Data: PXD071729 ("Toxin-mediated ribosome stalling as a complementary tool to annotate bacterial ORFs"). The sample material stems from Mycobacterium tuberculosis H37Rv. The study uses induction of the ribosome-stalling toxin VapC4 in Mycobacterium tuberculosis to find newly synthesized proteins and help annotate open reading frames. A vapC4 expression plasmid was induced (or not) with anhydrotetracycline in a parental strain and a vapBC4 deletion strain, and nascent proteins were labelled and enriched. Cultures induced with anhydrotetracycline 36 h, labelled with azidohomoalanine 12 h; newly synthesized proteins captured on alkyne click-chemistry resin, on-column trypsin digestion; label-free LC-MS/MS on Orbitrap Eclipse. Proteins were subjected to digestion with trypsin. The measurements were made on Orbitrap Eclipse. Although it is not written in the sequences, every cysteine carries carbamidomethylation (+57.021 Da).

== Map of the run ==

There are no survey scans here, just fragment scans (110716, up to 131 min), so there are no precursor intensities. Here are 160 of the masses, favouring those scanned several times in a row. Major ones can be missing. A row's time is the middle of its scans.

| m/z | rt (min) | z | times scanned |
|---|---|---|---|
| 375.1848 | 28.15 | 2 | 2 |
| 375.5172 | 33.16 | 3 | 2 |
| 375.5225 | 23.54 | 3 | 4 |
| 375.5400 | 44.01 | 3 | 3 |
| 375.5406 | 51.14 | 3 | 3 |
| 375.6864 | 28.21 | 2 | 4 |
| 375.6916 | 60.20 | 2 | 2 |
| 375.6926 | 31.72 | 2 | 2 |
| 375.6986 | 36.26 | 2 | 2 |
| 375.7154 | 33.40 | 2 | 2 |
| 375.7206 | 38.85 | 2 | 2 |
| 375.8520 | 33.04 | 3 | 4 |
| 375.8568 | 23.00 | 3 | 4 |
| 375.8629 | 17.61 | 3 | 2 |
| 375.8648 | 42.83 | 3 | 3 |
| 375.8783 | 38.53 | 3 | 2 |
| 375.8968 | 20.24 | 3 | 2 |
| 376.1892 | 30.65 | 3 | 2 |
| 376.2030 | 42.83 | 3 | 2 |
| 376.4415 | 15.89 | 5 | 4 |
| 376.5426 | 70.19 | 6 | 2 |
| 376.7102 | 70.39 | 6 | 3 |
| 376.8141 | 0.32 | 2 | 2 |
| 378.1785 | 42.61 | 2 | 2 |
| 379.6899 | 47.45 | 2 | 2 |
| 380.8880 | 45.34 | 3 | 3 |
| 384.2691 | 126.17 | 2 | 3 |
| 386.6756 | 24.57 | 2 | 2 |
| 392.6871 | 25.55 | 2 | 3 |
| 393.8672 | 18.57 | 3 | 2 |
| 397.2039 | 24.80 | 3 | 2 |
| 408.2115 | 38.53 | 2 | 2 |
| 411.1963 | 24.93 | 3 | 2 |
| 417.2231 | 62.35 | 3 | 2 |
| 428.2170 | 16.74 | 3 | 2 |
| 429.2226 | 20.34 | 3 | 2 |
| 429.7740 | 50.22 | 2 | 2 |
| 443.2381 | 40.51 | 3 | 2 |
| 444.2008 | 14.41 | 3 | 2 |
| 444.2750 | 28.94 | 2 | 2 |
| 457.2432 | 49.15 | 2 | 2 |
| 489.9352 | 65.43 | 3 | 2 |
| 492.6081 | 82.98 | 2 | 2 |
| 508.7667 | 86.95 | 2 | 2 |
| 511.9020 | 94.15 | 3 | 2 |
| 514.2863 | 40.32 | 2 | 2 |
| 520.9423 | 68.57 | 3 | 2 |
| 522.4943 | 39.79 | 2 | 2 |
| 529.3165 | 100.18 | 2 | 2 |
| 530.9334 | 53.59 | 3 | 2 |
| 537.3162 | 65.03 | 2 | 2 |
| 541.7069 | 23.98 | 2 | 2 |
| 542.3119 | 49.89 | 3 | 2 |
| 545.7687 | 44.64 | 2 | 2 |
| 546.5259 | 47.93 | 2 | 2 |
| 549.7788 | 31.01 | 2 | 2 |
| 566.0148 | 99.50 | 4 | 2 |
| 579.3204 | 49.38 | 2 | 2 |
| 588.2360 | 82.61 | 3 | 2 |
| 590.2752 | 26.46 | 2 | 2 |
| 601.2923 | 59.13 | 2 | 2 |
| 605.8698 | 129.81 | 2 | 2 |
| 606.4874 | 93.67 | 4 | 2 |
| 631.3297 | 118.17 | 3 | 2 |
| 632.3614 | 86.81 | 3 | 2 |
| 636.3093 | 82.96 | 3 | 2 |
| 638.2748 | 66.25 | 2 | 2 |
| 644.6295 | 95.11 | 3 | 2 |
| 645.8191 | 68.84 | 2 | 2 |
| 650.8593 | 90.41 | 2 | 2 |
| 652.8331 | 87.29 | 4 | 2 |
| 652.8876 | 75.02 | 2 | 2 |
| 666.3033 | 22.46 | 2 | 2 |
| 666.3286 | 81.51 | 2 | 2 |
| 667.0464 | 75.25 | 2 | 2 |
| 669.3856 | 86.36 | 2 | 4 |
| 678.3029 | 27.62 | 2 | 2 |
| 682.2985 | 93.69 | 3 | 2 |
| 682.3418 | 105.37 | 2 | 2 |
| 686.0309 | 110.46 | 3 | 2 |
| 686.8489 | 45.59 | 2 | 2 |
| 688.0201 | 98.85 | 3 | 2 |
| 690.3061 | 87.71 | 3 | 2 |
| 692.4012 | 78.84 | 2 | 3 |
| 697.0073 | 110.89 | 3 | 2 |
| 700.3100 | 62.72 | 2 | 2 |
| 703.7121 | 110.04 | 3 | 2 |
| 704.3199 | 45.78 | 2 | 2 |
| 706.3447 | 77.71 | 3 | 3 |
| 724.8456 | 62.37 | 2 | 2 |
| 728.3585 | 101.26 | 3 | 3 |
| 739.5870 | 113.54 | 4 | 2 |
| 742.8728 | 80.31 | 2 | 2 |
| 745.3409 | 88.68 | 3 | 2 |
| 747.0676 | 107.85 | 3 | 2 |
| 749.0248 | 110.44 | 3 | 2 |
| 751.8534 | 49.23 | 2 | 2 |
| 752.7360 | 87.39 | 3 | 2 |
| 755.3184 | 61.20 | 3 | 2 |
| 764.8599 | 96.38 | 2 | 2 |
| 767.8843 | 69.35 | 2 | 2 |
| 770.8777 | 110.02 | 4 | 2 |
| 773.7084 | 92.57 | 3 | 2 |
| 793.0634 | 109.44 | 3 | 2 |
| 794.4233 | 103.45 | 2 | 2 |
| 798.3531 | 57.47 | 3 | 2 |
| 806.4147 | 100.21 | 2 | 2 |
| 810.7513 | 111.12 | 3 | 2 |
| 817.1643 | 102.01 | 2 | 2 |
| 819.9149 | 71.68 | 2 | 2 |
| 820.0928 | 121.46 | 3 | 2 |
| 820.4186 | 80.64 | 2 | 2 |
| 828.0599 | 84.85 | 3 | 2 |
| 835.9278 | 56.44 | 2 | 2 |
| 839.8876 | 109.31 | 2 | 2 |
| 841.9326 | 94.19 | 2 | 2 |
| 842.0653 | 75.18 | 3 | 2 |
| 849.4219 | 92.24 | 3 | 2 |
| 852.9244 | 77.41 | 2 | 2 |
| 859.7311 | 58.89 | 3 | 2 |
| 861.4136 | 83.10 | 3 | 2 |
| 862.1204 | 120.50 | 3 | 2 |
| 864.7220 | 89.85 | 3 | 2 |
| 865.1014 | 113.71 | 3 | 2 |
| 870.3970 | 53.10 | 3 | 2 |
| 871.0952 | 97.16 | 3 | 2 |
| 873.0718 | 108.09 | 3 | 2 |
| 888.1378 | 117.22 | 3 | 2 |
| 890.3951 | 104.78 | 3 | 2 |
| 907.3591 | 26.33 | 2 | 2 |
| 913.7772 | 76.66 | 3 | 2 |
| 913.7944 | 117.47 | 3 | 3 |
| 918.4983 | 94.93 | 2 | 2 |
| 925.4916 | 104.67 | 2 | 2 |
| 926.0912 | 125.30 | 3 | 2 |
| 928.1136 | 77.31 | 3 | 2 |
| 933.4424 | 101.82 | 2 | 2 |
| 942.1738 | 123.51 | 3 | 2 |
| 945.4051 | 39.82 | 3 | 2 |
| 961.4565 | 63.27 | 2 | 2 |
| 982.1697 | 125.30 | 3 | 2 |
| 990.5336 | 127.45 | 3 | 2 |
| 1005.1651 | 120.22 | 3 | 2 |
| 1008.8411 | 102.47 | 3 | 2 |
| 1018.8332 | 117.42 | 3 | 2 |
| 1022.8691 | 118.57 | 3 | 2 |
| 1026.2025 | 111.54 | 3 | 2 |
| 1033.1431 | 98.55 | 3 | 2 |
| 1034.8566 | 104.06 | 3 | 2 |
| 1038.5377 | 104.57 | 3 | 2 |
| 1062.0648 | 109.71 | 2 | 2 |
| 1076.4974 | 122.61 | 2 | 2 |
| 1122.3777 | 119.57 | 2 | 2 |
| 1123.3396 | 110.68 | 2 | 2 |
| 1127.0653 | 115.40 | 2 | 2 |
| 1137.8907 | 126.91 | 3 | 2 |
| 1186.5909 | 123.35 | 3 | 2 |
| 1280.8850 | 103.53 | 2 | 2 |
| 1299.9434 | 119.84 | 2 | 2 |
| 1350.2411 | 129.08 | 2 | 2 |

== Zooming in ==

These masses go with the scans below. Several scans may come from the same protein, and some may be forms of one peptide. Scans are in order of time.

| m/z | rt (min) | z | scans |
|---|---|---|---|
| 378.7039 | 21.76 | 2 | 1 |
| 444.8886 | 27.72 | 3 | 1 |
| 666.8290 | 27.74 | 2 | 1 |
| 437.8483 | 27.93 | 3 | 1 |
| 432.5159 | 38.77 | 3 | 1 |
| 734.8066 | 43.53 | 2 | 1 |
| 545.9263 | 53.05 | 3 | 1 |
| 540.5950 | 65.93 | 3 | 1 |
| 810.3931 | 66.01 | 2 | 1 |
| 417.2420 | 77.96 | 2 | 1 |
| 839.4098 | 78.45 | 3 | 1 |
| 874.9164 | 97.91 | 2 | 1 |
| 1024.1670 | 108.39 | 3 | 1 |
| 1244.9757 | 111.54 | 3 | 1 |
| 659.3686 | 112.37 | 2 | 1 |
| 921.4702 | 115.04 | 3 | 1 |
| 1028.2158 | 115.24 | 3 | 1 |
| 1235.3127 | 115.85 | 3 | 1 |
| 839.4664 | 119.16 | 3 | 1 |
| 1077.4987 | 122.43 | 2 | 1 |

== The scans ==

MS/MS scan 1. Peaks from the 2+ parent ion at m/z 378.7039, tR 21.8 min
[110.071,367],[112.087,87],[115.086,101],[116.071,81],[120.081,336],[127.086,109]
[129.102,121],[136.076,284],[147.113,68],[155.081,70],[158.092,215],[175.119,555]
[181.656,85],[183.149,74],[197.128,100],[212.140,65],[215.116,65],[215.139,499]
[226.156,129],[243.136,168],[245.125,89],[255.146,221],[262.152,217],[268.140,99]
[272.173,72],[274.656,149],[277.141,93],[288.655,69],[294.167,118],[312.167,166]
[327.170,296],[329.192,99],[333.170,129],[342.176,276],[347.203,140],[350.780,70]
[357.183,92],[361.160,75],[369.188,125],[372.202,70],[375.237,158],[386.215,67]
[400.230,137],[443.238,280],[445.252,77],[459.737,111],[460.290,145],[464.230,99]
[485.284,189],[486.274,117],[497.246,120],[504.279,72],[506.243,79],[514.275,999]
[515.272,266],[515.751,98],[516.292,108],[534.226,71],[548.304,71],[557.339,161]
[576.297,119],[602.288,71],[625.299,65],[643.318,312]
Call: LEAGGGPR (0.99)
Source protein: Transcriptional regulatory protein PrrA (prrA, P9WGM1)
Fragment assignments:
[110.071,367] ?,[112.087,87] R-NH3 immonium,[115.086,101] ?,[116.071,81] ?,[120.081,336] ?,[127.086,109] ?
[129.102,121] ?,[136.076,284] ?,[147.113,68] ?,[155.081,70] ?,[158.092,215] y1-NH3,[175.119,555] y1
[181.656,85] ?,[183.149,74] ?,[197.128,100] ?,[212.140,65] ?,[215.116,65] ?,[215.139,499] a2
[226.156,129] ?,[243.136,168] b2,[245.125,89] ?,[255.146,221] y2-NH3,[262.152,217] ?,[268.140,99] ?
[272.173,72] y2,[274.656,149] ?,[277.141,93] ?,[288.655,69] ?,[294.167,118] ?,[312.167,166] y3-NH3
[327.170,296] ?,[329.192,99] y3,[333.170,129] ?,[342.176,276] ?,[347.203,140] ?,[350.780,70] ?
[357.183,92] ?,[361.160,75] ?,[369.188,125] y4-NH3,[372.202,70] ?,[375.237,158] ?,[386.215,67] y4
[400.230,137] ?,[443.238,280] y5,[445.252,77] ?,[459.737,111] ?,[460.290,145] ?,[464.230,99] ?
[485.284,189] ?,[486.274,117] ?,[497.246,120] y6-NH3,[504.279,72] ?,[506.243,79] ?,[514.275,999] y6
[515.272,266] ?,[515.751,98] ?,[516.292,108] ?,[534.226,71] ?,[548.304,71] ?,[557.339,161] ?
[576.297,119] ?,[602.288,71] ?,[625.299,65] ?,[643.318,312] y7

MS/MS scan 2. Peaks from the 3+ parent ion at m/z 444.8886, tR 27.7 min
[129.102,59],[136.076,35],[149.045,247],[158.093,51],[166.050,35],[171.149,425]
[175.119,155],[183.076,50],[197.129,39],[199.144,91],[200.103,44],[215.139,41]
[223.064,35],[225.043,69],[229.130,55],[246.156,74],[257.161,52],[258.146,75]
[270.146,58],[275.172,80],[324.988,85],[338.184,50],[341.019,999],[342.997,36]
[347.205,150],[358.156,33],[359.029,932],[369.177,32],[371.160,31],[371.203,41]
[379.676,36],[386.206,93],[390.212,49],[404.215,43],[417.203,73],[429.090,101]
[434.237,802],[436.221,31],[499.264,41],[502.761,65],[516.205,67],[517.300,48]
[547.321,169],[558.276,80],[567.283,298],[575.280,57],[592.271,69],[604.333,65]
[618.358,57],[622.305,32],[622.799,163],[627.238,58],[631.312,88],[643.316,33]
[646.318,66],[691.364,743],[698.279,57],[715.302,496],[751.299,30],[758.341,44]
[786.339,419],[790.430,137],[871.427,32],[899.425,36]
Call: AQERDDALSTAR (0.99)
Source protein: Phosphomethylpyrimidine synthase (thiC, P9WG79)
Fragment assignments:
[129.102,59] ?,[136.076,35] ?,[149.045,247] ?,[158.093,51] y1-NH3,[166.050,35] ?,[171.149,425] ?
[175.119,155] y1,[183.076,50] b2-NH3,[197.129,39] ?,[199.144,91] ?,[200.103,44] b2,[215.139,41] ?
[223.064,35] ?,[225.043,69] ?,[229.130,55] y2-NH3,[246.156,74] y2,[257.161,52] ?,[258.146,75] ?
[270.146,58] ?,[275.172,80] ?,[324.988,85] ?,[338.184,50] ?,[341.019,999] ?,[342.997,36] ?
[347.205,150] y3,[358.156,33] b6²⁺,[359.029,932] ?,[369.177,32] ?,[371.160,31] ?,[371.203,41] ?
[379.676,36] ?,[386.206,93] ?,[390.212,49] ?,[404.215,43] ?,[417.203,73] ?,[429.090,101] ?
[434.237,802] y4,[436.221,31] ?,[499.264,41] ?,[502.761,65] y9²⁺,[516.205,67] internal ERDD,[517.300,48] ?
[547.321,169] y5,[558.276,80] y10-H2O²⁺,[567.283,298] y10²⁺,[575.280,57] ?,[592.271,69] ?,[604.333,65] ?
[618.358,57] y6,[622.305,32] y11-H2O²⁺,[622.799,163] y11-NH3²⁺,[627.238,58] ?,[631.312,88] y11²⁺,[643.316,33] ?
[646.318,66] ?,[691.364,743] ?,[698.279,57] b6-NH3,[715.302,496] b6,[751.299,30] ?,[758.341,44] a7
[786.339,419] b7,[790.430,137] ?,[871.427,32] a8,[899.425,36] b8
Apparently also in the isolation window: RVDQLKSDQSR [z=3] - b3 (371.203), y3 (390.212), b4 (499.264), y5 (592.271)

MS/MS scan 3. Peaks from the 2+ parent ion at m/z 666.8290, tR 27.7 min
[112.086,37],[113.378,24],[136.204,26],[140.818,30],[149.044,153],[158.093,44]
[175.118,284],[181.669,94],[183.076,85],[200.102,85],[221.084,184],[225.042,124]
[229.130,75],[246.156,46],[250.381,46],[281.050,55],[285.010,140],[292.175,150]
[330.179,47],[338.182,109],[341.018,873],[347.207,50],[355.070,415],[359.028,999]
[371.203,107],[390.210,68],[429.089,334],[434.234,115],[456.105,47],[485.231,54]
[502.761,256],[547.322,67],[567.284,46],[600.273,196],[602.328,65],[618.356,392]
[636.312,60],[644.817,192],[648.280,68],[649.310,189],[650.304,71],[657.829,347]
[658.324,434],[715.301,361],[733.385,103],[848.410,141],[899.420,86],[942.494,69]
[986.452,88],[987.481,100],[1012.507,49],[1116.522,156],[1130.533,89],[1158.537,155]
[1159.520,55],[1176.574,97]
Same neutral mass as scan 2, at another charge and at about the same time. The peaks in common include that scan's y1, y2, y3, y4, y5, y6, y9²⁺ and y10²⁺.
Call: AQERDDALSTAR (0.99)
Source protein: Phosphomethylpyrimidine synthase (thiC, P9WG79)
Fragment assignments:
[112.086,37] R-NH3 immonium,[113.378,24] ?,[136.204,26] ?,[140.818,30] ?,[149.044,153] ?,[158.093,44] y1-NH3
[175.118,284] y1,[181.669,94] ?,[183.076,85] b2-NH3,[200.102,85] b2,[221.084,184] ?,[225.042,124] ?
[229.130,75] y2-NH3,[246.156,46] y2,[250.381,46] ?,[281.050,55] ?,[285.010,140] ?,[292.175,150] ?
[330.179,47] y3-NH3,[338.182,109] ?,[341.018,873] ?,[347.207,50] y3,[355.070,415] ?,[359.028,999] ?
[371.203,107] ?,[390.210,68] ?,[429.089,334] ?,[434.234,115] y4,[456.105,47] ?,[485.231,54] ?
[502.761,256] y9²⁺,[547.322,67] y5,[567.284,46] y10²⁺,[600.273,196] b5,[602.328,65] ?,[618.356,392] y6
[636.312,60] ?,[644.817,192] ?,[648.280,68] ?,[649.310,189] ?,[650.304,71] ?,[657.829,347] precursor-H2O²⁺
[658.324,434] ?,[715.301,361] b6,[733.385,103] y7,[848.410,141] y8,[899.420,86] b8,[942.494,69] ?
[986.452,88] b9,[987.481,100] y9-NH3,[1012.507,49] ?,[1116.522,156] y10-NH3,[1130.533,89] ?,[1158.537,155] b11
[1159.520,55] ?,[1176.574,97] ?

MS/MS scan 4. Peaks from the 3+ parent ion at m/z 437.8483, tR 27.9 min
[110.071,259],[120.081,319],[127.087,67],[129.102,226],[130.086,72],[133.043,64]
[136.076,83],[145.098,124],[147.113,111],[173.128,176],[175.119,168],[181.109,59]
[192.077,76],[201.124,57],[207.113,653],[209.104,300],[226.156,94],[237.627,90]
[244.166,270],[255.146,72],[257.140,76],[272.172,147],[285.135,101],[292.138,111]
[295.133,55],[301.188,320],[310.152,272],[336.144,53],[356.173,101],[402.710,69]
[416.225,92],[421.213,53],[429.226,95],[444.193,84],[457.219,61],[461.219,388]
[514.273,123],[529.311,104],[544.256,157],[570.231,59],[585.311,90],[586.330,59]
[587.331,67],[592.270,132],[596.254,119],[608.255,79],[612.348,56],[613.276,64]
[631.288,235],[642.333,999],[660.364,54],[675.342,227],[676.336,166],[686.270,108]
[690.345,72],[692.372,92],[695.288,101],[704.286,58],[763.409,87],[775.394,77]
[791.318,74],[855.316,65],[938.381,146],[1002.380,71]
Call: TAHFCSM[Oxidation]CGPK (0.99)
Source protein: Phosphomethylpyrimidine synthase (thiC, P9WG79)
Fragment assignments:
[110.071,259] H immonium,[120.081,319] F immonium,[127.087,67] ?,[129.102,226] y1-H2O,[130.086,72] y1-NH3,[133.043,64] C(cam) immonium
[136.076,83] ?,[145.098,124] a2,[147.113,111] y1,[173.128,176] ?,[175.119,168] ?,[181.109,59] ?
[192.077,76] ?,[201.124,57] ?,[207.113,653] ?,[209.104,300] ?,[226.156,94] y2-H2O,[237.627,90] ?
[244.166,270] y2,[255.146,72] ?,[257.140,76] ?,[272.172,147] ?,[285.135,101] ?,[292.138,111] b3-H2O
[295.133,55] ?,[301.188,320] y3,[310.152,272] b3,[336.144,53] ?,[356.173,101] internal AHF,[402.710,69] ?
[416.225,92] ?,[421.213,53] ?,[429.226,95] a4,[444.193,84] y4-NH3,[457.219,61] b4,[461.219,388] y4
[514.273,123] ?,[529.311,104] ?,[544.256,157] y5-CH4SO,[570.231,59] y9²⁺,[585.311,90] ?,[586.330,59] ?
[587.331,67] ?,[592.270,132] ?,[596.254,119] ?,[608.255,79] y5,[612.348,56] ?,[613.276,64] ?
[631.288,235] y6-CH4SO,[642.333,999] ?,[660.364,54] ?,[675.342,227] ?,[676.336,166] ?,[686.270,108] b6-H2O
[690.345,72] ?,[692.372,92] ?,[695.288,101] y6,[704.286,58] b6,[763.409,87] ?,[775.394,77] ?
[791.318,74] y7-CH4SO,[855.316,65] y7,[938.381,146] ?,[1002.380,71] y8

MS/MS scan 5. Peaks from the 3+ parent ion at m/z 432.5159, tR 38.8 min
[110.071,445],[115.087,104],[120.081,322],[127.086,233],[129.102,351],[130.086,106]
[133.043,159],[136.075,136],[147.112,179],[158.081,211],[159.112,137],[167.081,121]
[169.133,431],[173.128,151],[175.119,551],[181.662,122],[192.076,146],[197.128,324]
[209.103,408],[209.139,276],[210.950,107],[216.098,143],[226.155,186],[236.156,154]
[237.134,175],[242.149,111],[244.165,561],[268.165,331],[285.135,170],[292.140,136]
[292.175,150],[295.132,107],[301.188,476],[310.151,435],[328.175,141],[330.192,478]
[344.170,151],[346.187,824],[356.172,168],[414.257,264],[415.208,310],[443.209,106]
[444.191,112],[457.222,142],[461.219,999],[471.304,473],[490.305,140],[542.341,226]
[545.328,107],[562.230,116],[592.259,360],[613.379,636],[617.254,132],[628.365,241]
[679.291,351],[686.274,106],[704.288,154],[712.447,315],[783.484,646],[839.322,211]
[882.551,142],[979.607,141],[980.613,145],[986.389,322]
Against scan 4, this peptide measures about 16.00 Da lighter. The peaks in common include scan 4's b3, b4, b6, y1, y2, y3 and y4. Shifted by that mass, divided by the ion's charge: scan 4's y5 to 592.259, y6 to 679.291, y7 to 839.322, y8 to 986.389, y9²⁺ to 562.230.
Call: TAHFCSMCGPK (0.99)
Source protein: Phosphomethylpyrimidine synthase (thiC, P9WG79)
Fragment assignments:
[110.071,445] H immonium,[115.087,104] ?,[120.081,322] F immonium,[127.086,233] ?,[129.102,351] y1-H2O,[130.086,106] y1-NH3
[133.043,159] C(cam) immonium,[136.075,136] ?,[147.112,179] y1,[158.081,211] ?,[159.112,137] ?,[167.081,121] ?
[169.133,431] ?,[173.128,151] ?,[175.119,551] ?,[181.662,122] ?,[192.076,146] ?,[197.128,324] ?
[209.103,408] ?,[209.139,276] ?,[210.950,107] ?,[216.098,143] ?,[226.155,186] y2-H2O,[236.156,154] ?
[237.134,175] ?,[242.149,111] ?,[244.165,561] y2,[268.165,331] ?,[285.135,170] ?,[292.140,136] b3-H2O
[292.175,150] ?,[295.132,107] ?,[301.188,476] y3,[310.151,435] b3,[328.175,141] ?,[330.192,478] ?
[344.170,151] ?,[346.187,824] ?,[356.172,168] internal AHF,[414.257,264] ?,[415.208,310] ?,[443.209,106] y4-H2O
[444.191,112] y4-NH3,[457.222,142] b4,[461.219,999] y4,[471.304,473] ?,[490.305,140] ?,[542.341,226] ?
[545.328,107] ?,[562.230,116] y9²⁺,[592.259,360] y5,[613.379,636] ?,[617.254,132] b5,[628.365,241] ?
[679.291,351] y6,[686.274,106] b6-H2O,[704.288,154] b6,[712.447,315] ?,[783.484,646] ?,[839.322,211] y7
[882.551,142] ?,[979.607,141] ?,[980.613,145] ?,[986.389,322] y8
Apparently also in the isolation window: VSQPVAVAAPAKR [z=3] - y1 (175.119), y4 (471.304), y5 (542.341), y6 (613.379), y7 (712.447), y8 (783.484), y9 (882.551), y10 (979.607)

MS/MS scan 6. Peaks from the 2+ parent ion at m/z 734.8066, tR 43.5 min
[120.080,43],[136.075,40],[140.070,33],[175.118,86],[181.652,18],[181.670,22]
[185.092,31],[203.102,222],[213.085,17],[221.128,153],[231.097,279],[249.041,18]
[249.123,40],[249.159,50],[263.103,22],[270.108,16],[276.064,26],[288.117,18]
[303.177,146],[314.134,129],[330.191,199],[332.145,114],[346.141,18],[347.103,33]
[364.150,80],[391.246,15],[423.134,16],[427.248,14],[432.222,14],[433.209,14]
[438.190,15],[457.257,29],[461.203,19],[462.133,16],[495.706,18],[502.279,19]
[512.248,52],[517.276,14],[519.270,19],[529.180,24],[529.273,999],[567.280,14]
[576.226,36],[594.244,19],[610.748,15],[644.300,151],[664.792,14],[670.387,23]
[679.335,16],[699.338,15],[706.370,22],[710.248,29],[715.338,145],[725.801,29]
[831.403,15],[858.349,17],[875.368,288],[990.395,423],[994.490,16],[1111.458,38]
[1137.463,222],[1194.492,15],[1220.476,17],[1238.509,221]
Call: TETFDCADPEQR (0.99)
Source protein: Putative threonylcarbamoyl-AMP synthase (Rv1301, P9WGC9)
Fragment assignments:
[120.080,43] F immonium,[136.075,40] ?,[140.070,33] ?,[175.118,86] y1,[181.652,18] ?,[181.670,22] ?
[185.092,31] ?,[203.102,222] a2,[213.085,17] b2-H2O,[221.128,153] internal TF-CO,[231.097,279] b2,[249.041,18] ?
[249.123,40] internal TF,[249.159,50] ?,[263.103,22] internal FD,[270.108,16] ?,[276.064,26] internal DC,[288.117,18] ?
[303.177,146] y2,[314.134,129] b3-H2O,[330.191,199] ?,[332.145,114] b3,[346.141,18] internal TFD-H2O,[347.103,33] internal DCA
[364.150,80] internal TFD,[391.246,15] ?,[423.134,16] internal FDC,[427.248,14] ?,[432.222,14] y3,[433.209,14] ?
[438.190,15] y7²⁺,[457.257,29] ?,[461.203,19] b4-H2O,[462.133,16] ?,[495.706,18] y8²⁺,[502.279,19] ?
[512.248,52] y4-NH3,[517.276,14] ?,[519.270,19] ?,[529.180,24] ?,[529.273,999] y4,[567.280,14] ?
[576.226,36] b5-H2O,[594.244,19] b5,[610.748,15] y10-H2O²⁺,[644.300,151] y5,[664.792,14] ?,[670.387,23] ?
[679.335,16] ?,[699.338,15] ?,[706.370,22] ?,[710.248,29] ?,[715.338,145] y6,[725.801,29] precursor-H2O²⁺
[831.403,15] ?,[858.349,17] y7-NH3,[875.368,288] y7,[990.395,423] y8,[994.490,16] ?,[1111.458,38] ?
[1137.463,222] y9,[1194.492,15] ?,[1220.476,17] ?,[1238.509,221] y10

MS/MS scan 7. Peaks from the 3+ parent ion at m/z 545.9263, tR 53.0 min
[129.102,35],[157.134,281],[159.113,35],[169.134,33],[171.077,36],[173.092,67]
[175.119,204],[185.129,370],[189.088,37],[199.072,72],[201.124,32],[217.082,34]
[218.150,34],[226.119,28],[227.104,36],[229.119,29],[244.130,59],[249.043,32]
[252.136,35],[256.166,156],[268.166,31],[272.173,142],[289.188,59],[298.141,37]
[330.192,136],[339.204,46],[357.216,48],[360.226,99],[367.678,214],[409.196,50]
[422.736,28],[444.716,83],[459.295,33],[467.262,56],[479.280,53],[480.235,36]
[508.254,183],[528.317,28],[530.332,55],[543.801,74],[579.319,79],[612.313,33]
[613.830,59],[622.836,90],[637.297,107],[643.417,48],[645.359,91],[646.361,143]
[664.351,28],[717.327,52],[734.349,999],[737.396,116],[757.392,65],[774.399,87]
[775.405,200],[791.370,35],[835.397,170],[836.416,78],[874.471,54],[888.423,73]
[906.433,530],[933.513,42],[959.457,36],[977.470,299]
Call: EDM[Oxidation]SAELVRDEVAR (0.90)
Source protein: Phosphomethylpyrimidine synthase (thiC, P9WG79)
Fragment assignments:
[129.102,35] ?,[157.134,281] ?,[159.113,35] ?,[169.134,33] ?,[171.077,36] ?,[173.092,67] ?
[175.119,204] y1,[185.129,370] ?,[189.088,37] ?,[199.072,72] ?,[201.124,32] ?,[217.082,34] a2
[218.150,34] ?,[226.119,28] ?,[227.104,36] ?,[229.119,29] ?,[244.130,59] ?,[249.043,32] ?
[252.136,35] ?,[256.166,156] ?,[268.166,31] ?,[272.173,142] ?,[289.188,59] ?,[298.141,37] ?
[330.192,136] ?,[339.204,46] ?,[357.216,48] ?,[360.226,99] ?,[367.678,214] ?,[409.196,50] ?
[422.736,28] y7²⁺,[444.716,83] ?,[459.295,33] ?,[467.262,56] ?,[479.280,53] y8²⁺,[480.235,36] ?
[508.254,183] ?,[528.317,28] ?,[530.332,55] ?,[543.801,74] y9²⁺,[579.319,79] y10²⁺,[612.313,33] ?
[613.830,59] y11-H2O²⁺,[622.836,90] y11²⁺,[637.297,107] ?,[643.417,48] ?,[645.359,91] ?,[646.361,143] ?
[664.351,28] ?,[717.327,52] ?,[734.349,999] ?,[737.396,116] ?,[757.392,65] ?,[774.399,87] ?
[775.405,200] ?,[791.370,35] ?,[835.397,170] ?,[836.416,78] ?,[874.471,54] ?,[888.423,73] ?
[906.433,530] ?,[933.513,42] ?,[959.457,36] ?,[977.470,299] ?
Apparently also in the isolation window: IAATPEFADR [z=2] - b2 (185.129), b3 (256.166), b4 (357.216), y4 (508.254), y5 (637.297), y6 (734.349), y7 (835.397), y8 (906.433), y9 (977.470)

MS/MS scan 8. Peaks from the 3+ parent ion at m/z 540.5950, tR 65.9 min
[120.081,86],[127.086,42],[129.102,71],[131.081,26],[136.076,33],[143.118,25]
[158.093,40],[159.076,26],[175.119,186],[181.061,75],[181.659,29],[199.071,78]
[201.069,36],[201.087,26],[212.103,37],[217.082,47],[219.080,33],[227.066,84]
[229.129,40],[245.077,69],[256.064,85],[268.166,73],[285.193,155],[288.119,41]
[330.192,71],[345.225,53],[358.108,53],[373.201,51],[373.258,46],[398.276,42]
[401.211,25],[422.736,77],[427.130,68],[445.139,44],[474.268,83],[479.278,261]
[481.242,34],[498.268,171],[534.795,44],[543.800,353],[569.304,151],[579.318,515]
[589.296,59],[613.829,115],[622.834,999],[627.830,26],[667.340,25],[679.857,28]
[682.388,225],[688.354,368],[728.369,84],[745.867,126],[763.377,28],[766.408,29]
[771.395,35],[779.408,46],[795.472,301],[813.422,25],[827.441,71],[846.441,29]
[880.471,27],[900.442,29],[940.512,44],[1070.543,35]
Compared with scan 7, this peptide measures about 15.99 Da lighter. The peaks in common include scan 7's y1, y7²⁺, y8²⁺, y9²⁺, y10²⁺ and y11²⁺.
Call: EDMSAELVRDEVAR (0.99)
Source protein: Phosphomethylpyrimidine synthase (thiC, P9WG79)
Fragment assignments:
[120.081,86] ?,[127.086,42] ?,[129.102,71] ?,[131.081,26] internal SA-CO,[136.076,33] ?,[143.118,25] ?
[158.093,40] y1-NH3,[159.076,26] internal SA,[175.119,186] y1,[181.061,75] ?,[181.659,29] ?,[199.071,78] ?
[201.069,36] internal MS-H2O,[201.087,26] internal AE,[212.103,37] ?,[217.082,47] a2,[219.080,33] internal MS,[227.066,84] b2-H2O
[229.129,40] y2-NH3,[245.077,69] b2,[256.064,85] ?,[268.166,73] ?,[285.193,155] ?,[288.119,41] internal SAE
[330.192,71] ?,[345.225,53] y3,[358.108,53] b3-H2O,[373.201,51] y6²⁺,[373.258,46] ?,[398.276,42] ?
[401.211,25] ?,[422.736,77] y7²⁺,[427.130,68] ?,[445.139,44] b4-H2O,[474.268,83] y4,[479.278,261] y8²⁺
[481.242,34] ?,[498.268,171] ?,[534.795,44] y9-H2O²⁺,[543.800,353] y9²⁺,[569.304,151] ?,[579.318,515] y10²⁺
[589.296,59] y5,[613.829,115] y11-H2O²⁺,[622.834,999] y11²⁺,[627.830,26] ?,[667.340,25] ?,[679.857,28] ?
[682.388,225] ?,[688.354,368] y12²⁺,[728.369,84] y6-NH3,[745.867,126] y13²⁺,[763.377,28] ?,[766.408,29] ?
[771.395,35] ?,[779.408,46] ?,[795.472,301] ?,[813.422,25] ?,[827.441,71] y7-NH3,[846.441,29] ?
[880.471,27] ?,[900.442,29] ?,[940.512,44] ?,[1070.543,35] ?

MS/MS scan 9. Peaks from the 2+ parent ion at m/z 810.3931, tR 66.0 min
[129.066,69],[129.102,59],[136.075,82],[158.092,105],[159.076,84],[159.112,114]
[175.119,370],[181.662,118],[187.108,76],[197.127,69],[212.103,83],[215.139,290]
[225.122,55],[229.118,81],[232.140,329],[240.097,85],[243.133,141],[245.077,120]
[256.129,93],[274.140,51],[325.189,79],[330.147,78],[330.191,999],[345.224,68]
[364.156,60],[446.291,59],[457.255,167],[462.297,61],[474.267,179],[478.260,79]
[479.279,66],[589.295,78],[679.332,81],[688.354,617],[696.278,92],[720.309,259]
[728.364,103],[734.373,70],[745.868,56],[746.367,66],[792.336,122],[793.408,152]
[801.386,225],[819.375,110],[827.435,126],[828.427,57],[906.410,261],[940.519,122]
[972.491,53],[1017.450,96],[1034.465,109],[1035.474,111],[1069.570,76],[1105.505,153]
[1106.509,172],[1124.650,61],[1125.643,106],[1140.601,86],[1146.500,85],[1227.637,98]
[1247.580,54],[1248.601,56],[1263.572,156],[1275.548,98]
The same neutral mass as scan 8, in a different charge state and at about the same time. Shared peaks include scan 8's b2, y1, y3, y4, y5, y8²⁺, y12²⁺ and y13²⁺.
Call: EDMSAELVRDEVAR (0.90)
Source protein: Phosphomethylpyrimidine synthase (thiC, P9WG79)
Fragment assignments:
[129.066,69] ?,[129.102,59] ?,[136.075,82] ?,[158.092,105] y1-NH3,[159.076,84] ?,[159.112,114] ?
[175.119,370] y1,[181.662,118] ?,[187.108,76] ?,[197.127,69] ?,[212.103,83] ?,[215.139,290] ?
[225.122,55] ?,[229.118,81] ?,[232.140,329] ?,[240.097,85] ?,[243.133,141] ?,[245.077,120] b2
[256.129,93] ?,[274.140,51] ?,[325.189,79] ?,[330.147,78] ?,[330.191,999] ?,[345.224,68] y3
[364.156,60] ?,[446.291,59] ?,[457.255,167] ?,[462.297,61] ?,[474.267,179] y4,[478.260,79] ?
[479.279,66] y8²⁺,[589.295,78] y5,[679.332,81] ?,[688.354,617] y12²⁺,[696.278,92] ?,[720.309,259] ?
[728.364,103] y6-NH3,[734.373,70] ?,[745.868,56] y13²⁺,[746.367,66] y13²⁺ 13C,[792.336,122] ?,[793.408,152] ?
[801.386,225] precursor-H2O²⁺,[819.375,110] ?,[827.435,126] y7-NH3,[828.427,57] ?,[906.410,261] ?,[940.519,122] y8-NH3
[972.491,53] ?,[1017.450,96] ?,[1034.465,109] ?,[1035.474,111] ?,[1069.570,76] y9-NH3,[1105.505,153] ?
[1106.509,172] ?,[1124.650,61] ?,[1125.643,106] ?,[1140.601,86] y10-NH3,[1146.500,85] b10,[1227.637,98] y11-NH3
[1247.580,54] ?,[1248.601,56] ?,[1263.572,156] ?,[1275.548,98] b11

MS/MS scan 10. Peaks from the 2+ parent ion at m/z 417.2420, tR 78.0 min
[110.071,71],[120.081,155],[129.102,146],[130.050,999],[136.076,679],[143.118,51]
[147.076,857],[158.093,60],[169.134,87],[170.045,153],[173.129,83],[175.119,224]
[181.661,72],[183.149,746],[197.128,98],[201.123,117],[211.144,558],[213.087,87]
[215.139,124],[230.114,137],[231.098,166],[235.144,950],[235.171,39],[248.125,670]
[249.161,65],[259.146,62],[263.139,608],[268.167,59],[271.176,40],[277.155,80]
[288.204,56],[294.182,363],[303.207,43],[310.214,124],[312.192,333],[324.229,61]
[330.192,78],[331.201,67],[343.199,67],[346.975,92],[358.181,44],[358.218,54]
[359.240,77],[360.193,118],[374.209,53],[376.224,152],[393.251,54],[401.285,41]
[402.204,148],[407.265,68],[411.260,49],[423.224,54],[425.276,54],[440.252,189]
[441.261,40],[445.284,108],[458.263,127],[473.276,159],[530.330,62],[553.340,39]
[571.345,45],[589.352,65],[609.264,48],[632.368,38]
Call: VYLPITQ (0.99)
Source protein: Phosphomethylpyrimidine synthase (thiC, P9WG79)
Fragment assignments:
[110.071,71] ?,[120.081,155] ?,[129.102,146] ?,[130.050,999] y1-NH3,[136.076,679] Y immonium,[143.118,51] ?
[147.076,857] y1,[158.093,60] ?,[169.134,87] ?,[170.045,153] ?,[173.129,83] ?,[175.119,224] ?
[181.661,72] ?,[183.149,746] internal LP-CO,[197.128,98] internal IT-H2O,[201.123,117] ?,[211.144,558] internal LP,[213.087,87] ?
[215.139,124] internal IT,[230.114,137] y2-H2O,[231.098,166] y2-NH3,[235.144,950] a2,[235.171,39] ?,[248.125,670] y2
[249.161,65] internal YL-CO,[259.146,62] ?,[263.139,608] b2,[268.167,59] ?,[271.176,40] ?,[277.155,80] internal YL
[288.204,56] ?,[294.182,363] internal PIT-H2O,[303.207,43] ?,[310.214,124] ?,[312.192,333] internal PIT,[324.229,61] internal LPI
[330.192,78] ?,[331.201,67] ?,[343.199,67] y3-H2O,[346.975,92] ?,[358.181,44] ?,[358.218,54] ?
[359.240,77] ?,[360.193,118] ?,[374.209,53] internal YLP,[376.224,152] b3,[393.251,54] ?,[401.285,41] ?
[402.204,148] ?,[407.265,68] ?,[411.260,49] ?,[423.224,54] ?,[425.276,54] internal LPIT,[440.252,189] y4-H2O
[441.261,40] ?,[445.284,108] a4,[458.263,127] y4,[473.276,159] b4,[530.330,62] ?,[553.340,39] y5-H2O
[571.345,45] y5,[589.352,65] ?,[609.264,48] ?,[632.368,38] ?

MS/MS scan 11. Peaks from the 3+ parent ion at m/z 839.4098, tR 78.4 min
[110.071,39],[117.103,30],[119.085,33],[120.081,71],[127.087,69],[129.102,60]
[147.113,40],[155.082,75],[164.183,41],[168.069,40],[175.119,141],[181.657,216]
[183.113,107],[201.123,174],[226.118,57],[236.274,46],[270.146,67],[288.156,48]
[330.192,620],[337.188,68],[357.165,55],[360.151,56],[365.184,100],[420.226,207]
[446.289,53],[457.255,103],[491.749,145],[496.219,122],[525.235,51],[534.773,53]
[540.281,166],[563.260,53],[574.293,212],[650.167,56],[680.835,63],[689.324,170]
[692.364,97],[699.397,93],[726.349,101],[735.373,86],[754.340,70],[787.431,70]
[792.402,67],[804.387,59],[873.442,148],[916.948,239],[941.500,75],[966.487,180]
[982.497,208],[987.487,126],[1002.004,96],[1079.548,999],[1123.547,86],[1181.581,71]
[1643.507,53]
Call: EVGPMAVSSANISGHPPPVDAEQAR (0.90)
Source protein: Putative threonylcarbamoyl-AMP synthase (Rv1301, P9WGC9)
Fragment assignments:
[110.071,39] H immonium,[117.103,30] ?,[119.085,33] ?,[120.081,71] ?,[127.087,69] internal GP-CO,[129.102,60] ?
[147.113,40] ?,[155.082,75] internal GP,[164.183,41] ?,[168.069,40] ?,[175.119,141] y1,[181.657,216] ?
[183.113,107] ?,[201.123,174] a2,[226.118,57] ?,[236.274,46] ?,[270.146,67] ?,[288.156,48] ?
[330.192,620] ?,[337.188,68] ?,[357.165,55] ?,[360.151,56] internal SSAN,[365.184,100] b4-H2O,[420.226,207] ?
[446.289,53] ?,[457.255,103] ?,[491.749,145] y9²⁺,[496.219,122] b5-H2O,[525.235,51] ?,[534.773,53] ?
[540.281,166] y10²⁺,[563.260,53] ?,[574.293,212] y5,[650.167,56] ?,[680.835,63] y13²⁺,[689.324,170] y6
[692.364,97] ?,[699.397,93] ?,[726.349,101] ?,[735.373,86] ?,[754.340,70] ?,[787.431,70] ?
[792.402,67] ?,[804.387,59] ?,[873.442,148] y17²⁺,[916.948,239] y18²⁺,[941.500,75] ?,[966.487,180] y19²⁺
[982.497,208] y9,[987.487,126] ?,[1002.004,96] y20²⁺,[1079.548,999] y10,[1123.547,86] ?,[1181.581,71] ?
[1643.507,53] ?

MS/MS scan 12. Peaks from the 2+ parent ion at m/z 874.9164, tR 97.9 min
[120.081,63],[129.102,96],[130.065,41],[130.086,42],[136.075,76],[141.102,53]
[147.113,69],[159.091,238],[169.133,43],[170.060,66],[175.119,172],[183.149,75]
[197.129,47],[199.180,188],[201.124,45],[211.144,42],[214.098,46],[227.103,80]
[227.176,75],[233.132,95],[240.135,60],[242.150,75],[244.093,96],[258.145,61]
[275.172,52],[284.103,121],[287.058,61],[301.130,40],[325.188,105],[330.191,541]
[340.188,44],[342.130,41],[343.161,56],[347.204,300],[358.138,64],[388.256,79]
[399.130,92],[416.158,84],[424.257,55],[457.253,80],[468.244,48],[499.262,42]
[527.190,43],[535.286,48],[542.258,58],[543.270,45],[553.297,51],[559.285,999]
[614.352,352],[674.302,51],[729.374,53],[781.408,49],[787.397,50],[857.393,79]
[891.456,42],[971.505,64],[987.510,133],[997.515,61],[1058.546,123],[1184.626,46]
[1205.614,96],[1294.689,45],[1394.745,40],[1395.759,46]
Call: WNDQFALSLDPDTAR (0.99)
Source protein: Phosphomethylpyrimidine synthase (thiC, P9WG79)
Fragment assignments:
[120.081,63] F immonium,[129.102,96] ?,[130.065,41] ?,[130.086,42] ?,[136.075,76] ?,[141.102,53] ?
[147.113,69] ?,[159.091,238] W immonium,[169.133,43] ?,[170.060,66] ?,[175.119,172] y1,[183.149,75] ?
[197.129,47] ?,[199.180,188] ?,[201.124,45] internal LS,[211.144,42] ?,[214.098,46] ?,[227.103,80] ?
[227.176,75] ?,[233.132,95] ?,[240.135,60] ?,[242.150,75] ?,[244.093,96] internal DQ,[258.145,61] ?
[275.172,52] ?,[284.103,121] b2-NH3,[287.058,61] ?,[301.130,40] b2,[325.188,105] ?,[330.191,541] ?
[340.188,44] ?,[342.130,41] ?,[343.161,56] ?,[347.204,300] y3,[358.138,64] internal NDQ,[388.256,79] ?
[399.130,92] b3-NH3,[416.158,84] b3,[424.257,55] ?,[457.253,80] ?,[468.244,48] ?,[499.262,42] ?
[527.190,43] b4-NH3,[535.286,48] ?,[542.258,58] y5-NH3,[543.270,45] ?,[553.297,51] ?,[559.285,999] y5
[614.352,352] ?,[674.302,51] y6,[729.374,53] ?,[781.408,49] ?,[787.397,50] y7,[857.393,79] b7-H2O
[891.456,42] ?,[971.505,64] ?,[987.510,133] y9,[997.515,61] ?,[1058.546,123] y10,[1184.626,46] ?
[1205.614,96] y11,[1294.689,45] ?,[1394.745,40] ?,[1395.759,46] ?

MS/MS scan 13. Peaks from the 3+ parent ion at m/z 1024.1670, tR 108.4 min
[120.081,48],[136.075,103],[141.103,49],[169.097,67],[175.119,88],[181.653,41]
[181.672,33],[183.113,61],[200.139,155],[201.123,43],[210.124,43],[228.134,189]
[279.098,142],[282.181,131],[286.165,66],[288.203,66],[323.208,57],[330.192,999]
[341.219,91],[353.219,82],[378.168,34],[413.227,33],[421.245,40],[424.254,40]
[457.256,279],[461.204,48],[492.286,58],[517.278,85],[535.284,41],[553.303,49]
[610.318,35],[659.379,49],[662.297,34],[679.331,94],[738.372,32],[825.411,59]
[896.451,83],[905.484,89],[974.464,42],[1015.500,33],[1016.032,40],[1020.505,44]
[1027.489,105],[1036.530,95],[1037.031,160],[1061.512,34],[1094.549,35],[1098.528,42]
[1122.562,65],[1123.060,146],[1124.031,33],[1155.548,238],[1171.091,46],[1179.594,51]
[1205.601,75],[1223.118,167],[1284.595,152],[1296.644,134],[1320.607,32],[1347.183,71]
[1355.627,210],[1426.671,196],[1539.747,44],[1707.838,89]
Call: YDVTFSLGDGLRPGSIADAN[Deamidated]DAAQFAELR (0.45)
Source protein: Phosphomethylpyrimidine synthase (thiC, P9WG79), if the peptide is right
Fragment assignments:
[120.081,48] F immonium,[136.075,103] Y immonium,[141.103,49] ?,[169.097,67] ?,[175.119,88] y1,[181.653,41] ?
[181.672,33] ?,[183.113,61] ?,[200.139,155] ?,[201.123,43] ?,[210.124,43] ?,[228.134,189] ?
[279.098,142] b2,[282.181,131] ?,[286.165,66] ?,[288.203,66] y2,[323.208,57] ?,[330.192,999] ?
[341.219,91] ?,[353.219,82] ?,[378.168,34] b3,[413.227,33] ?,[421.245,40] ?,[424.254,40] ?
[457.256,279] ?,[461.204,48] b4-H2O,[492.286,58] ?,[517.278,85] ?,[535.284,41] ?,[553.303,49] ?
[610.318,35] ?,[659.379,49] ?,[662.297,34] ?,[679.331,94] ?,[738.372,32] ?,[825.411,59] ?
[896.451,83] ?,[905.484,89] y8,[974.464,42] ?,[1015.500,33] ?,[1016.032,40] ?,[1020.505,44] y9
[1027.489,105] ?,[1036.530,95] ?,[1037.031,160] y20²⁺,[1061.512,34] ?,[1094.549,35] y21²⁺,[1098.528,42] ?
[1122.562,65] ?,[1123.060,146] y22²⁺,[1124.031,33] ?,[1155.548,238] ?,[1171.091,46] y23-NH3²⁺,[1179.594,51] y23²⁺
[1205.601,75] ?,[1223.118,167] y24²⁺,[1284.595,152] ?,[1296.644,134] y25²⁺,[1320.607,32] ?,[1347.183,71] y26²⁺
[1355.627,210] ?,[1426.671,196] ?,[1539.747,44] ?,[1707.838,89] ?

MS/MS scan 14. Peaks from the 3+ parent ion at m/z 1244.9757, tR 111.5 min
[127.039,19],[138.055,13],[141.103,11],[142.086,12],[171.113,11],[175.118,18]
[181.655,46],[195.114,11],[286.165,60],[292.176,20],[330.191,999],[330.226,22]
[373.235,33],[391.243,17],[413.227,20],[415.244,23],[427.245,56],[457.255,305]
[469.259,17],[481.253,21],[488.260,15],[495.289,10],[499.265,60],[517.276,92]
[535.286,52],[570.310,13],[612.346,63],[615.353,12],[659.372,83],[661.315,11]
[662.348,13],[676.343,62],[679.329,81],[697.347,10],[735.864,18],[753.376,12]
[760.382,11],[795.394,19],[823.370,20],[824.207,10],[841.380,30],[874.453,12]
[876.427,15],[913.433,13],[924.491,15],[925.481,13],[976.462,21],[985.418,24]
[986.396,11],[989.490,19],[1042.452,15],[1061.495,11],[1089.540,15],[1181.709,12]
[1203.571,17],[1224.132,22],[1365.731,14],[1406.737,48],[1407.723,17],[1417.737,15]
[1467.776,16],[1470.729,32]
Call: AM[Oxidation]TSAGLIDIAPHQISSVAANVVPGLNLGAGDPM[Oxidation]SGLR (0.60)
Source protein: Isoniazid-induced protein IniB (iniB, P9WJ97), if the peptide is right
Fragment assignments:
[127.039,19] ?,[138.055,13] ?,[141.103,11] ?,[142.086,12] ?,[171.113,11] ?,[175.118,18] y1
[181.655,46] ?,[195.114,11] ?,[286.165,60] ?,[292.176,20] ?,[330.191,999] ?,[330.226,22] ?
[373.235,33] ?,[391.243,17] ?,[413.227,20] ?,[415.244,23] ?,[427.245,56] ?,[457.255,305] ?
[469.259,17] ?,[481.253,21] ?,[488.260,15] ?,[495.289,10] ?,[499.265,60] ?,[517.276,92] ?
[535.286,52] ?,[570.310,13] ?,[612.346,63] y6-CH4SO,[615.353,12] ?,[659.372,83] ?,[661.315,11] ?
[662.348,13] ?,[676.343,62] y6,[679.329,81] ?,[697.347,10] ?,[735.864,18] y15²⁺,[753.376,12] ?
[760.382,11] ?,[795.394,19] ?,[823.370,20] ?,[824.207,10] ?,[841.380,30] ?,[874.453,12] ?
[876.427,15] b9,[913.433,13] ?,[924.491,15] ?,[925.481,13] ?,[976.462,21] y10,[985.418,24] ?
[986.396,11] ?,[989.490,19] b10,[1042.452,15] ?,[1061.495,11] ?,[1089.540,15] y11,[1181.709,12] ?
[1203.571,17] y12,[1224.132,22] ?,[1365.731,14] ?,[1406.737,48] y15-CH4SO,[1407.723,17] b29²⁺,[1417.737,15] ?
[1467.776,16] ?,[1470.729,32] y15

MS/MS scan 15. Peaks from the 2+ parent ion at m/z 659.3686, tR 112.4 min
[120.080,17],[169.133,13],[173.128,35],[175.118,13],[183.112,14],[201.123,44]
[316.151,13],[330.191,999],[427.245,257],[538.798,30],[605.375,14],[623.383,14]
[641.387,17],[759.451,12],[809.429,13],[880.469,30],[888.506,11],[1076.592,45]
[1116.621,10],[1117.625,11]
Call: no peptide assigned

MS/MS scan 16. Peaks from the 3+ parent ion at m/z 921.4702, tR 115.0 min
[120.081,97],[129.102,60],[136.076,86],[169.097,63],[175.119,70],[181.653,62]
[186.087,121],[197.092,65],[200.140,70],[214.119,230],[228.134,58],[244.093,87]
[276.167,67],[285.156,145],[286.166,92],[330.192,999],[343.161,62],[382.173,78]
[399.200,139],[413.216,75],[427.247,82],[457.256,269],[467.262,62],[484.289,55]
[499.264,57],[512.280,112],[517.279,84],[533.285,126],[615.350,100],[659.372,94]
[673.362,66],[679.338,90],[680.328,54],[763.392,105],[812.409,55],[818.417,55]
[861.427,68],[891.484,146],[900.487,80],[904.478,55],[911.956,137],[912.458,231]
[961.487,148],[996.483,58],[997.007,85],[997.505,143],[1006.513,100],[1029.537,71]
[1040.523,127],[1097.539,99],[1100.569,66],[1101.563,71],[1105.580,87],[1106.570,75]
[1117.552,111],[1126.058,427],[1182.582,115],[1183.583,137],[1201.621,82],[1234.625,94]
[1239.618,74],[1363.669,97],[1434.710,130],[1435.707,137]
Call: VNANIGNSAVTSSIAEEVDKMVWATR (0.90)
Source protein: Phosphomethylpyrimidine synthase (thiC, P9WG79)
Fragment assignments:
[120.081,97] ?,[129.102,60] ?,[136.076,86] ?,[169.097,63] ?,[175.119,70] y1,[181.653,62] ?
[186.087,121] internal NA,[197.092,65] b2-NH3,[200.140,70] internal NI-CO,[214.119,230] b2,[228.134,58] internal NI,[244.093,87] ?
[276.167,67] y2,[285.156,145] b3,[286.166,92] ?,[330.192,999] ?,[343.161,62] ?,[382.173,78] b4-NH3
[399.200,139] b4,[413.216,75] internal NANI,[427.247,82] ?,[457.256,269] ?,[467.262,62] ?,[484.289,55] a5
[499.264,57] ?,[512.280,112] b5,[517.279,84] ?,[533.285,126] y4,[615.350,100] ?,[659.372,94] ?
[673.362,66] ?,[679.338,90] ?,[680.328,54] ?,[763.392,105] y6,[812.409,55] ?,[818.417,55] ?
[861.427,68] y15²⁺,[891.484,146] y7,[900.487,80] ?,[904.478,55] ?,[911.956,137] y16²⁺,[912.458,231] y16²⁺ 13C
[961.487,148] y17²⁺,[996.483,58] ?,[997.007,85] y18²⁺,[997.505,143] y18²⁺ 13C,[1006.513,100] y8,[1029.537,71] ?
[1040.523,127] y19²⁺,[1097.539,99] y20²⁺,[1100.569,66] ?,[1101.563,71] ?,[1105.580,87] y9,[1106.570,75] ?
[1117.552,111] y21-NH3²⁺,[1126.058,427] y21²⁺,[1182.582,115] y22²⁺,[1183.583,137] ?,[1201.621,82] ?,[1234.625,94] y10
[1239.618,74] y23²⁺,[1363.669,97] y11,[1434.710,130] y12,[1435.707,137] y12 13C

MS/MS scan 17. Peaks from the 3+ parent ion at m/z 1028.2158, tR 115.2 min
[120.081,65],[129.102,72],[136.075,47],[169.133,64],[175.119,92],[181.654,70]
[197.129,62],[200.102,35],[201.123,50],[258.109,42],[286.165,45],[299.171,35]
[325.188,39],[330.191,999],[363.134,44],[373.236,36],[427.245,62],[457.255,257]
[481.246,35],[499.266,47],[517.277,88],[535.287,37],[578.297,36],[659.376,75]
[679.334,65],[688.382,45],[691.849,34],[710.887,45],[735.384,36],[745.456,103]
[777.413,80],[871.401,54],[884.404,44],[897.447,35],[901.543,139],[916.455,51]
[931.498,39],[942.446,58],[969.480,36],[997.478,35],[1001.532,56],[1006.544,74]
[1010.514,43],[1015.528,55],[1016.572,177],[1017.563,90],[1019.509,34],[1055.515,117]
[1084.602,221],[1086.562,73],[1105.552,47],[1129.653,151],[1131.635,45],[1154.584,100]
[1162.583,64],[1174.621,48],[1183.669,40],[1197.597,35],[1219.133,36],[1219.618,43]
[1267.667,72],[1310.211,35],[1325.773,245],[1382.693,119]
Call: SATENRPDAIVLDINM[Oxidation]PVLDGVSVVTALR as its M+1 isotope (0.90)
Source protein: Transcriptional regulatory protein PrrA (prrA, P9WGM1)
Fragment assignments:
[120.081,65] ?,[129.102,72] ?,[136.075,47] ?,[169.133,64] ?,[175.119,92] y1,[181.654,70] ?
[197.129,62] ?,[200.102,35] ?,[201.123,50] ?,[258.109,42] ?,[286.165,45] ?,[299.171,35] ?
[325.188,39] ?,[330.191,999] ?,[363.134,44] ?,[373.236,36] y7²⁺,[427.245,62] ?,[457.255,257] ?
[481.246,35] ?,[499.266,47] ?,[517.277,88] ?,[535.287,37] ?,[578.297,36] ?,[659.376,75] ?
[679.334,65] ?,[688.382,45] ?,[691.849,34] b13²⁺,[710.887,45] ?,[735.384,36] ?,[745.456,103] y7
[777.413,80] ?,[871.401,54] b8,[884.404,44] ?,[897.447,35] ?,[901.543,139] y9,[916.455,51] ?
[931.498,39] ?,[942.446,58] b9,[969.480,36] ?,[997.478,35] ?,[1001.532,56] ?,[1006.544,74] precursor-CH4SO³⁺
[1010.514,43] ?,[1015.528,55] ?,[1016.572,177] y10,[1017.563,90] ?,[1019.509,34] ?,[1055.515,117] b10
[1084.602,221] ?,[1086.562,73] ?,[1105.552,47] ?,[1129.653,151] y11,[1131.635,45] ?,[1154.584,100] b11
[1162.583,64] ?,[1174.621,48] ?,[1183.669,40] ?,[1197.597,35] ?,[1219.133,36] ?,[1219.618,43] ?
[1267.667,72] b12,[1310.211,35] ?,[1325.773,245] y13,[1382.693,119] b13

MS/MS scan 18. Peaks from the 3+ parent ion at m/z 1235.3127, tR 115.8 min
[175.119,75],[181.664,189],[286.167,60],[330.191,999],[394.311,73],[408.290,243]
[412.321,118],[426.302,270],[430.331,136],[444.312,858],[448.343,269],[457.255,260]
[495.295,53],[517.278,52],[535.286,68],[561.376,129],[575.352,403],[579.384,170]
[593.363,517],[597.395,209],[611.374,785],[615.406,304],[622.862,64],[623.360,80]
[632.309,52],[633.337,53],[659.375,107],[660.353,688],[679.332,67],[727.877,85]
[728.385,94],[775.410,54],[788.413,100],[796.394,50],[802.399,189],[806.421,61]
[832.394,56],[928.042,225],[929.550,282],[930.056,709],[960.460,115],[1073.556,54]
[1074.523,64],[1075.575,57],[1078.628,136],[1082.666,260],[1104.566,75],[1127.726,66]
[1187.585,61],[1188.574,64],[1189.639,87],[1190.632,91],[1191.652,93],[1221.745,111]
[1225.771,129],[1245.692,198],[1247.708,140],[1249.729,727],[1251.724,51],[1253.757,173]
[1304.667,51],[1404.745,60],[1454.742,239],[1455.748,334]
Call: AMTSAGLIDIAPHQISSVAANVVPGLNLGAGDPMSGLR as its M+3 isotope (0.55)
Source protein: Isoniazid-induced protein IniB (iniB, P9WJ97), if the peptide is right
Fragment assignments:
[175.119,75] y1,[181.664,189] ?,[286.167,60] ?,[330.191,999] ?,[394.311,73] ?,[408.290,243] ?
[412.321,118] ?,[426.302,270] ?,[430.331,136] ?,[444.312,858] ?,[448.343,269] ?,[457.255,260] ?
[495.295,53] ?,[517.278,52] ?,[535.286,68] ?,[561.376,129] ?,[575.352,403] ?,[579.384,170] ?
[593.363,517] ?,[597.395,209] ?,[611.374,785] ?,[615.406,304] ?,[622.862,64] ?,[623.360,80] ?
[632.309,52] b7,[633.337,53] ?,[659.375,107] ?,[660.353,688] y6,[679.332,67] ?,[727.877,85] y15²⁺
[728.385,94] y15²⁺ 13C,[775.410,54] ?,[788.413,100] ?,[796.394,50] ?,[802.399,189] ?,[806.421,61] ?
[832.394,56] y8,[928.042,225] ?,[929.550,282] ?,[930.056,709] ?,[960.460,115] y10,[1073.556,54] y11
[1074.523,64] ?,[1075.575,57] ?,[1078.628,136] ?,[1082.666,260] ?,[1104.566,75] ?,[1127.726,66] ?
[1187.585,61] y12,[1188.574,64] ?,[1189.639,87] ?,[1190.632,91] ?,[1191.652,93] ?,[1221.745,111] ?
[1225.771,129] ?,[1245.692,198] ?,[1247.708,140] ?,[1249.729,727] ?,[1251.724,51] ?,[1253.757,173] ?
[1304.667,51] ?,[1404.745,60] ?,[1454.742,239] y15,[1455.748,334] y15 13C

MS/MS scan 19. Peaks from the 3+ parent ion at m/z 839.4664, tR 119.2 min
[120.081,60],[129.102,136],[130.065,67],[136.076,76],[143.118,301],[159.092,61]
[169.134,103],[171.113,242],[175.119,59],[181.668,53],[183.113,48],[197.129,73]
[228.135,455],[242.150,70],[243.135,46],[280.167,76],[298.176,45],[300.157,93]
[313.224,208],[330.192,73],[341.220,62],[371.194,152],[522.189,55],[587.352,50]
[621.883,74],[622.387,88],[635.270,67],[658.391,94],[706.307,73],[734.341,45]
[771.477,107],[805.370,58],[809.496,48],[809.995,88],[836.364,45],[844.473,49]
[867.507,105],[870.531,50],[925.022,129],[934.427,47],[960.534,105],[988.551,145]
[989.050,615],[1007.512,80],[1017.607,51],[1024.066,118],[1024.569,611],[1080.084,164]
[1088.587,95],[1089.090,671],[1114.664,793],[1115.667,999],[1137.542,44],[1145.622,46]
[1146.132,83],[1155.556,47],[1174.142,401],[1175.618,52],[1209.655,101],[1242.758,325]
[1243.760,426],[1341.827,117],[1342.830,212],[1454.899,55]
Call: VAGLEAGADDYLVKPFVLAELVAR (0.99)
Source protein: Transcriptional regulatory protein PrrA (prrA, P9WGM1)
Fragment assignments:
[120.081,60] F immonium,[129.102,136] ?,[130.065,67] ?,[136.076,76] Y immonium,[143.118,301] a2,[159.092,61] ?
[169.134,103] ?,[171.113,242] b2,[175.119,59] y1,[181.668,53] ?,[183.113,48] ?,[197.129,73] ?
[228.135,455] b3,[242.150,70] internal AGL,[243.135,46] ?,[280.167,76] ?,[298.176,45] ?,[300.157,93] internal GLE
[313.224,208] a4,[330.192,73] ?,[341.220,62] b4,[371.194,152] internal AGLE,[522.189,55] ?,[587.352,50] y5
[621.883,74] y11²⁺,[622.387,88] y11²⁺ 13C,[635.270,67] ?,[658.391,94] y6,[706.307,73] ?,[734.341,45] ?
[771.477,107] y7,[805.370,58] ?,[809.496,48] y14²⁺,[809.995,88] y14²⁺ 13C,[836.364,45] ?,[844.473,49] ?
[867.507,105] ?,[870.531,50] ?,[925.022,129] ?,[934.427,47] ?,[960.534,105] ?,[988.551,145] y18²⁺
[989.050,615] ?,[1007.512,80] ?,[1017.607,51] y9,[1024.066,118] y19²⁺,[1024.569,611] ?,[1080.084,164] ?
[1088.587,95] y20²⁺,[1089.090,671] ?,[1114.664,793] y10,[1115.667,999] y10 13C,[1137.542,44] ?,[1145.622,46] ?
[1146.132,83] ?,[1155.556,47] ?,[1174.142,401] ?,[1175.618,52] ?,[1209.655,101] ?,[1242.758,325] y11
[1243.760,426] y11 13C,[1341.827,117] y12,[1342.830,212] ?,[1454.899,55] y13

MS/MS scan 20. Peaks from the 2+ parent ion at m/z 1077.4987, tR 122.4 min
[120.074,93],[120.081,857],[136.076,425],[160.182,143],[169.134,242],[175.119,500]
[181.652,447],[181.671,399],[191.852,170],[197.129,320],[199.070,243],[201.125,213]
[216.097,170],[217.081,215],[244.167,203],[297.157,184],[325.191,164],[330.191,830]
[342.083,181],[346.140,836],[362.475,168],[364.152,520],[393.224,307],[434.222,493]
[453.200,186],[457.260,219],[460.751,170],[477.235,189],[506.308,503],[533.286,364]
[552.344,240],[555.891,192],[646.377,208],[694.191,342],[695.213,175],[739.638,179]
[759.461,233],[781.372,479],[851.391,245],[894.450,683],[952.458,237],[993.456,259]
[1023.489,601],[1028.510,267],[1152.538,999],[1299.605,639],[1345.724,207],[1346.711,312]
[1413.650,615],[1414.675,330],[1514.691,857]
Call: ESFLYTNFEELCDIFAR (0.99)
Source protein: Phosphomethylpyrimidine synthase (thiC, P9WG79)
Fragment assignments:
[120.074,93] ?,[120.081,857] F immonium,[136.076,425] Y immonium,[160.182,143] ?,[169.134,242] ?,[175.119,500] y1
[181.652,447] ?,[181.671,399] ?,[191.852,170] ?,[197.129,320] ?,[199.070,243] b2-H2O,[201.125,213] ?
[216.097,170] internal TN,[217.081,215] b2,[244.167,203] ?,[297.157,184] ?,[325.191,164] ?,[330.191,830] ?
[342.083,181] ?,[346.140,836] b3-H2O,[362.475,168] ?,[364.152,520] b3,[393.224,307] y3,[434.222,493] ?
[453.200,186] ?,[457.260,219] ?,[460.751,170] ?,[477.235,189] b4,[506.308,503] y4,[533.286,364] ?
[552.344,240] ?,[555.891,192] ?,[646.377,208] ?,[694.191,342] ?,[695.213,175] ?,[739.638,179] ?
[759.461,233] ?,[781.372,479] y6,[851.391,245] ?,[894.450,683] y7,[952.458,237] ?,[993.456,259] ?
[1023.489,601] y8,[1028.510,267] ?,[1152.538,999] y9,[1299.605,639] y10,[1345.724,207] ?,[1346.711,312] ?
[1413.650,615] y11,[1414.675,330] ?,[1514.691,857] y12

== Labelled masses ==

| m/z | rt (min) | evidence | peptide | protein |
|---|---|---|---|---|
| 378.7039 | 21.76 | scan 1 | LEAGGGPR | prrA |
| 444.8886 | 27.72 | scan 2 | AQERDDALSTAR | thiC |
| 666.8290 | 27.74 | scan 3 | AQERDDALSTAR | thiC |
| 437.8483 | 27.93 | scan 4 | TAHFCSM[Oxidation]CGPK | thiC |
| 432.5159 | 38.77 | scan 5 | TAHFCSMCGPK | thiC |
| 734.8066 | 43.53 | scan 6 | TETFDCADPEQR | Rv1301 |
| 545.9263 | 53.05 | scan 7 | EDM[Oxidation]SAELVRDEVAR | thiC |
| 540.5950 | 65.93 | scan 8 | EDMSAELVRDEVAR | thiC |
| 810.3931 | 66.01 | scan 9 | EDMSAELVRDEVAR | thiC |
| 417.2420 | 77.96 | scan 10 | VYLPITQ | thiC |
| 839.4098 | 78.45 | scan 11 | EVGPMAVSSANISGHPPPVDAEQAR | Rv1301 |
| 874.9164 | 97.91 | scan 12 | WNDQFALSLDPDTAR | thiC |
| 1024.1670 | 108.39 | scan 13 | YDVTFSLGDGLRPGSIADAN[Deamidated]DAAQFAELR (only a guess) | thiC, if the peptide is right |
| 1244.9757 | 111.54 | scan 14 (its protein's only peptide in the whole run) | AM[Oxidation]TSAGLIDIAPHQISSVAANVVPGLNLGAGDPM[Oxidation]SGLR (uncertain) | iniB, if the peptide is right (rests on one peptide) |
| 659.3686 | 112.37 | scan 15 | unassigned | - |
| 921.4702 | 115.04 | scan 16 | VNANIGNSAVTSSIAEEVDKMVWATR | thiC |
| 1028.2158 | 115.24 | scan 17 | SATENRPDAIVLDINM[Oxidation]PVLDGVSVVTALR as its M+1 isotope | prrA |
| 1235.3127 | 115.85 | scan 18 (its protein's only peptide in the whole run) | AMTSAGLIDIAPHQISSVAANVVPGLNLGAGDPMSGLR as its M+3 isotope (uncertain) | iniB, if the peptide is right (rests on one peptide) |
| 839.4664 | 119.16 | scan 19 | VAGLEAGADDYLVKPFVLAELVAR | prrA |
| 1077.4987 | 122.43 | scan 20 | ESFLYTNFEELCDIFAR | thiC |

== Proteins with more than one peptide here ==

- Scans 1, 17 and 19: 3 peptides of Transcriptional regulatory protein PrrA (prrA, P9WGM1). These scans cover residues 46-74, 95-118 and 211-218 of its 233 residues.
- Scans 2, 3, 4, 5, 7, 8, 9, 10, 12, 16 and 20: 7 peptides of Phosphomethylpyrimidine synthase (thiC, P9WG79). These scans cover residues 103-116, 143-168, 276-292, 440-451, 456-470, 484-494 and 541-547 of its 547 residues. Scan 13 may belong here too.
- Scans 6 and 11: 2 peptides of Putative threonylcarbamoyl-AMP synthase (Rv1301, P9WGC9). These scans cover residues 2-13 and 135-159 of its 217 residues.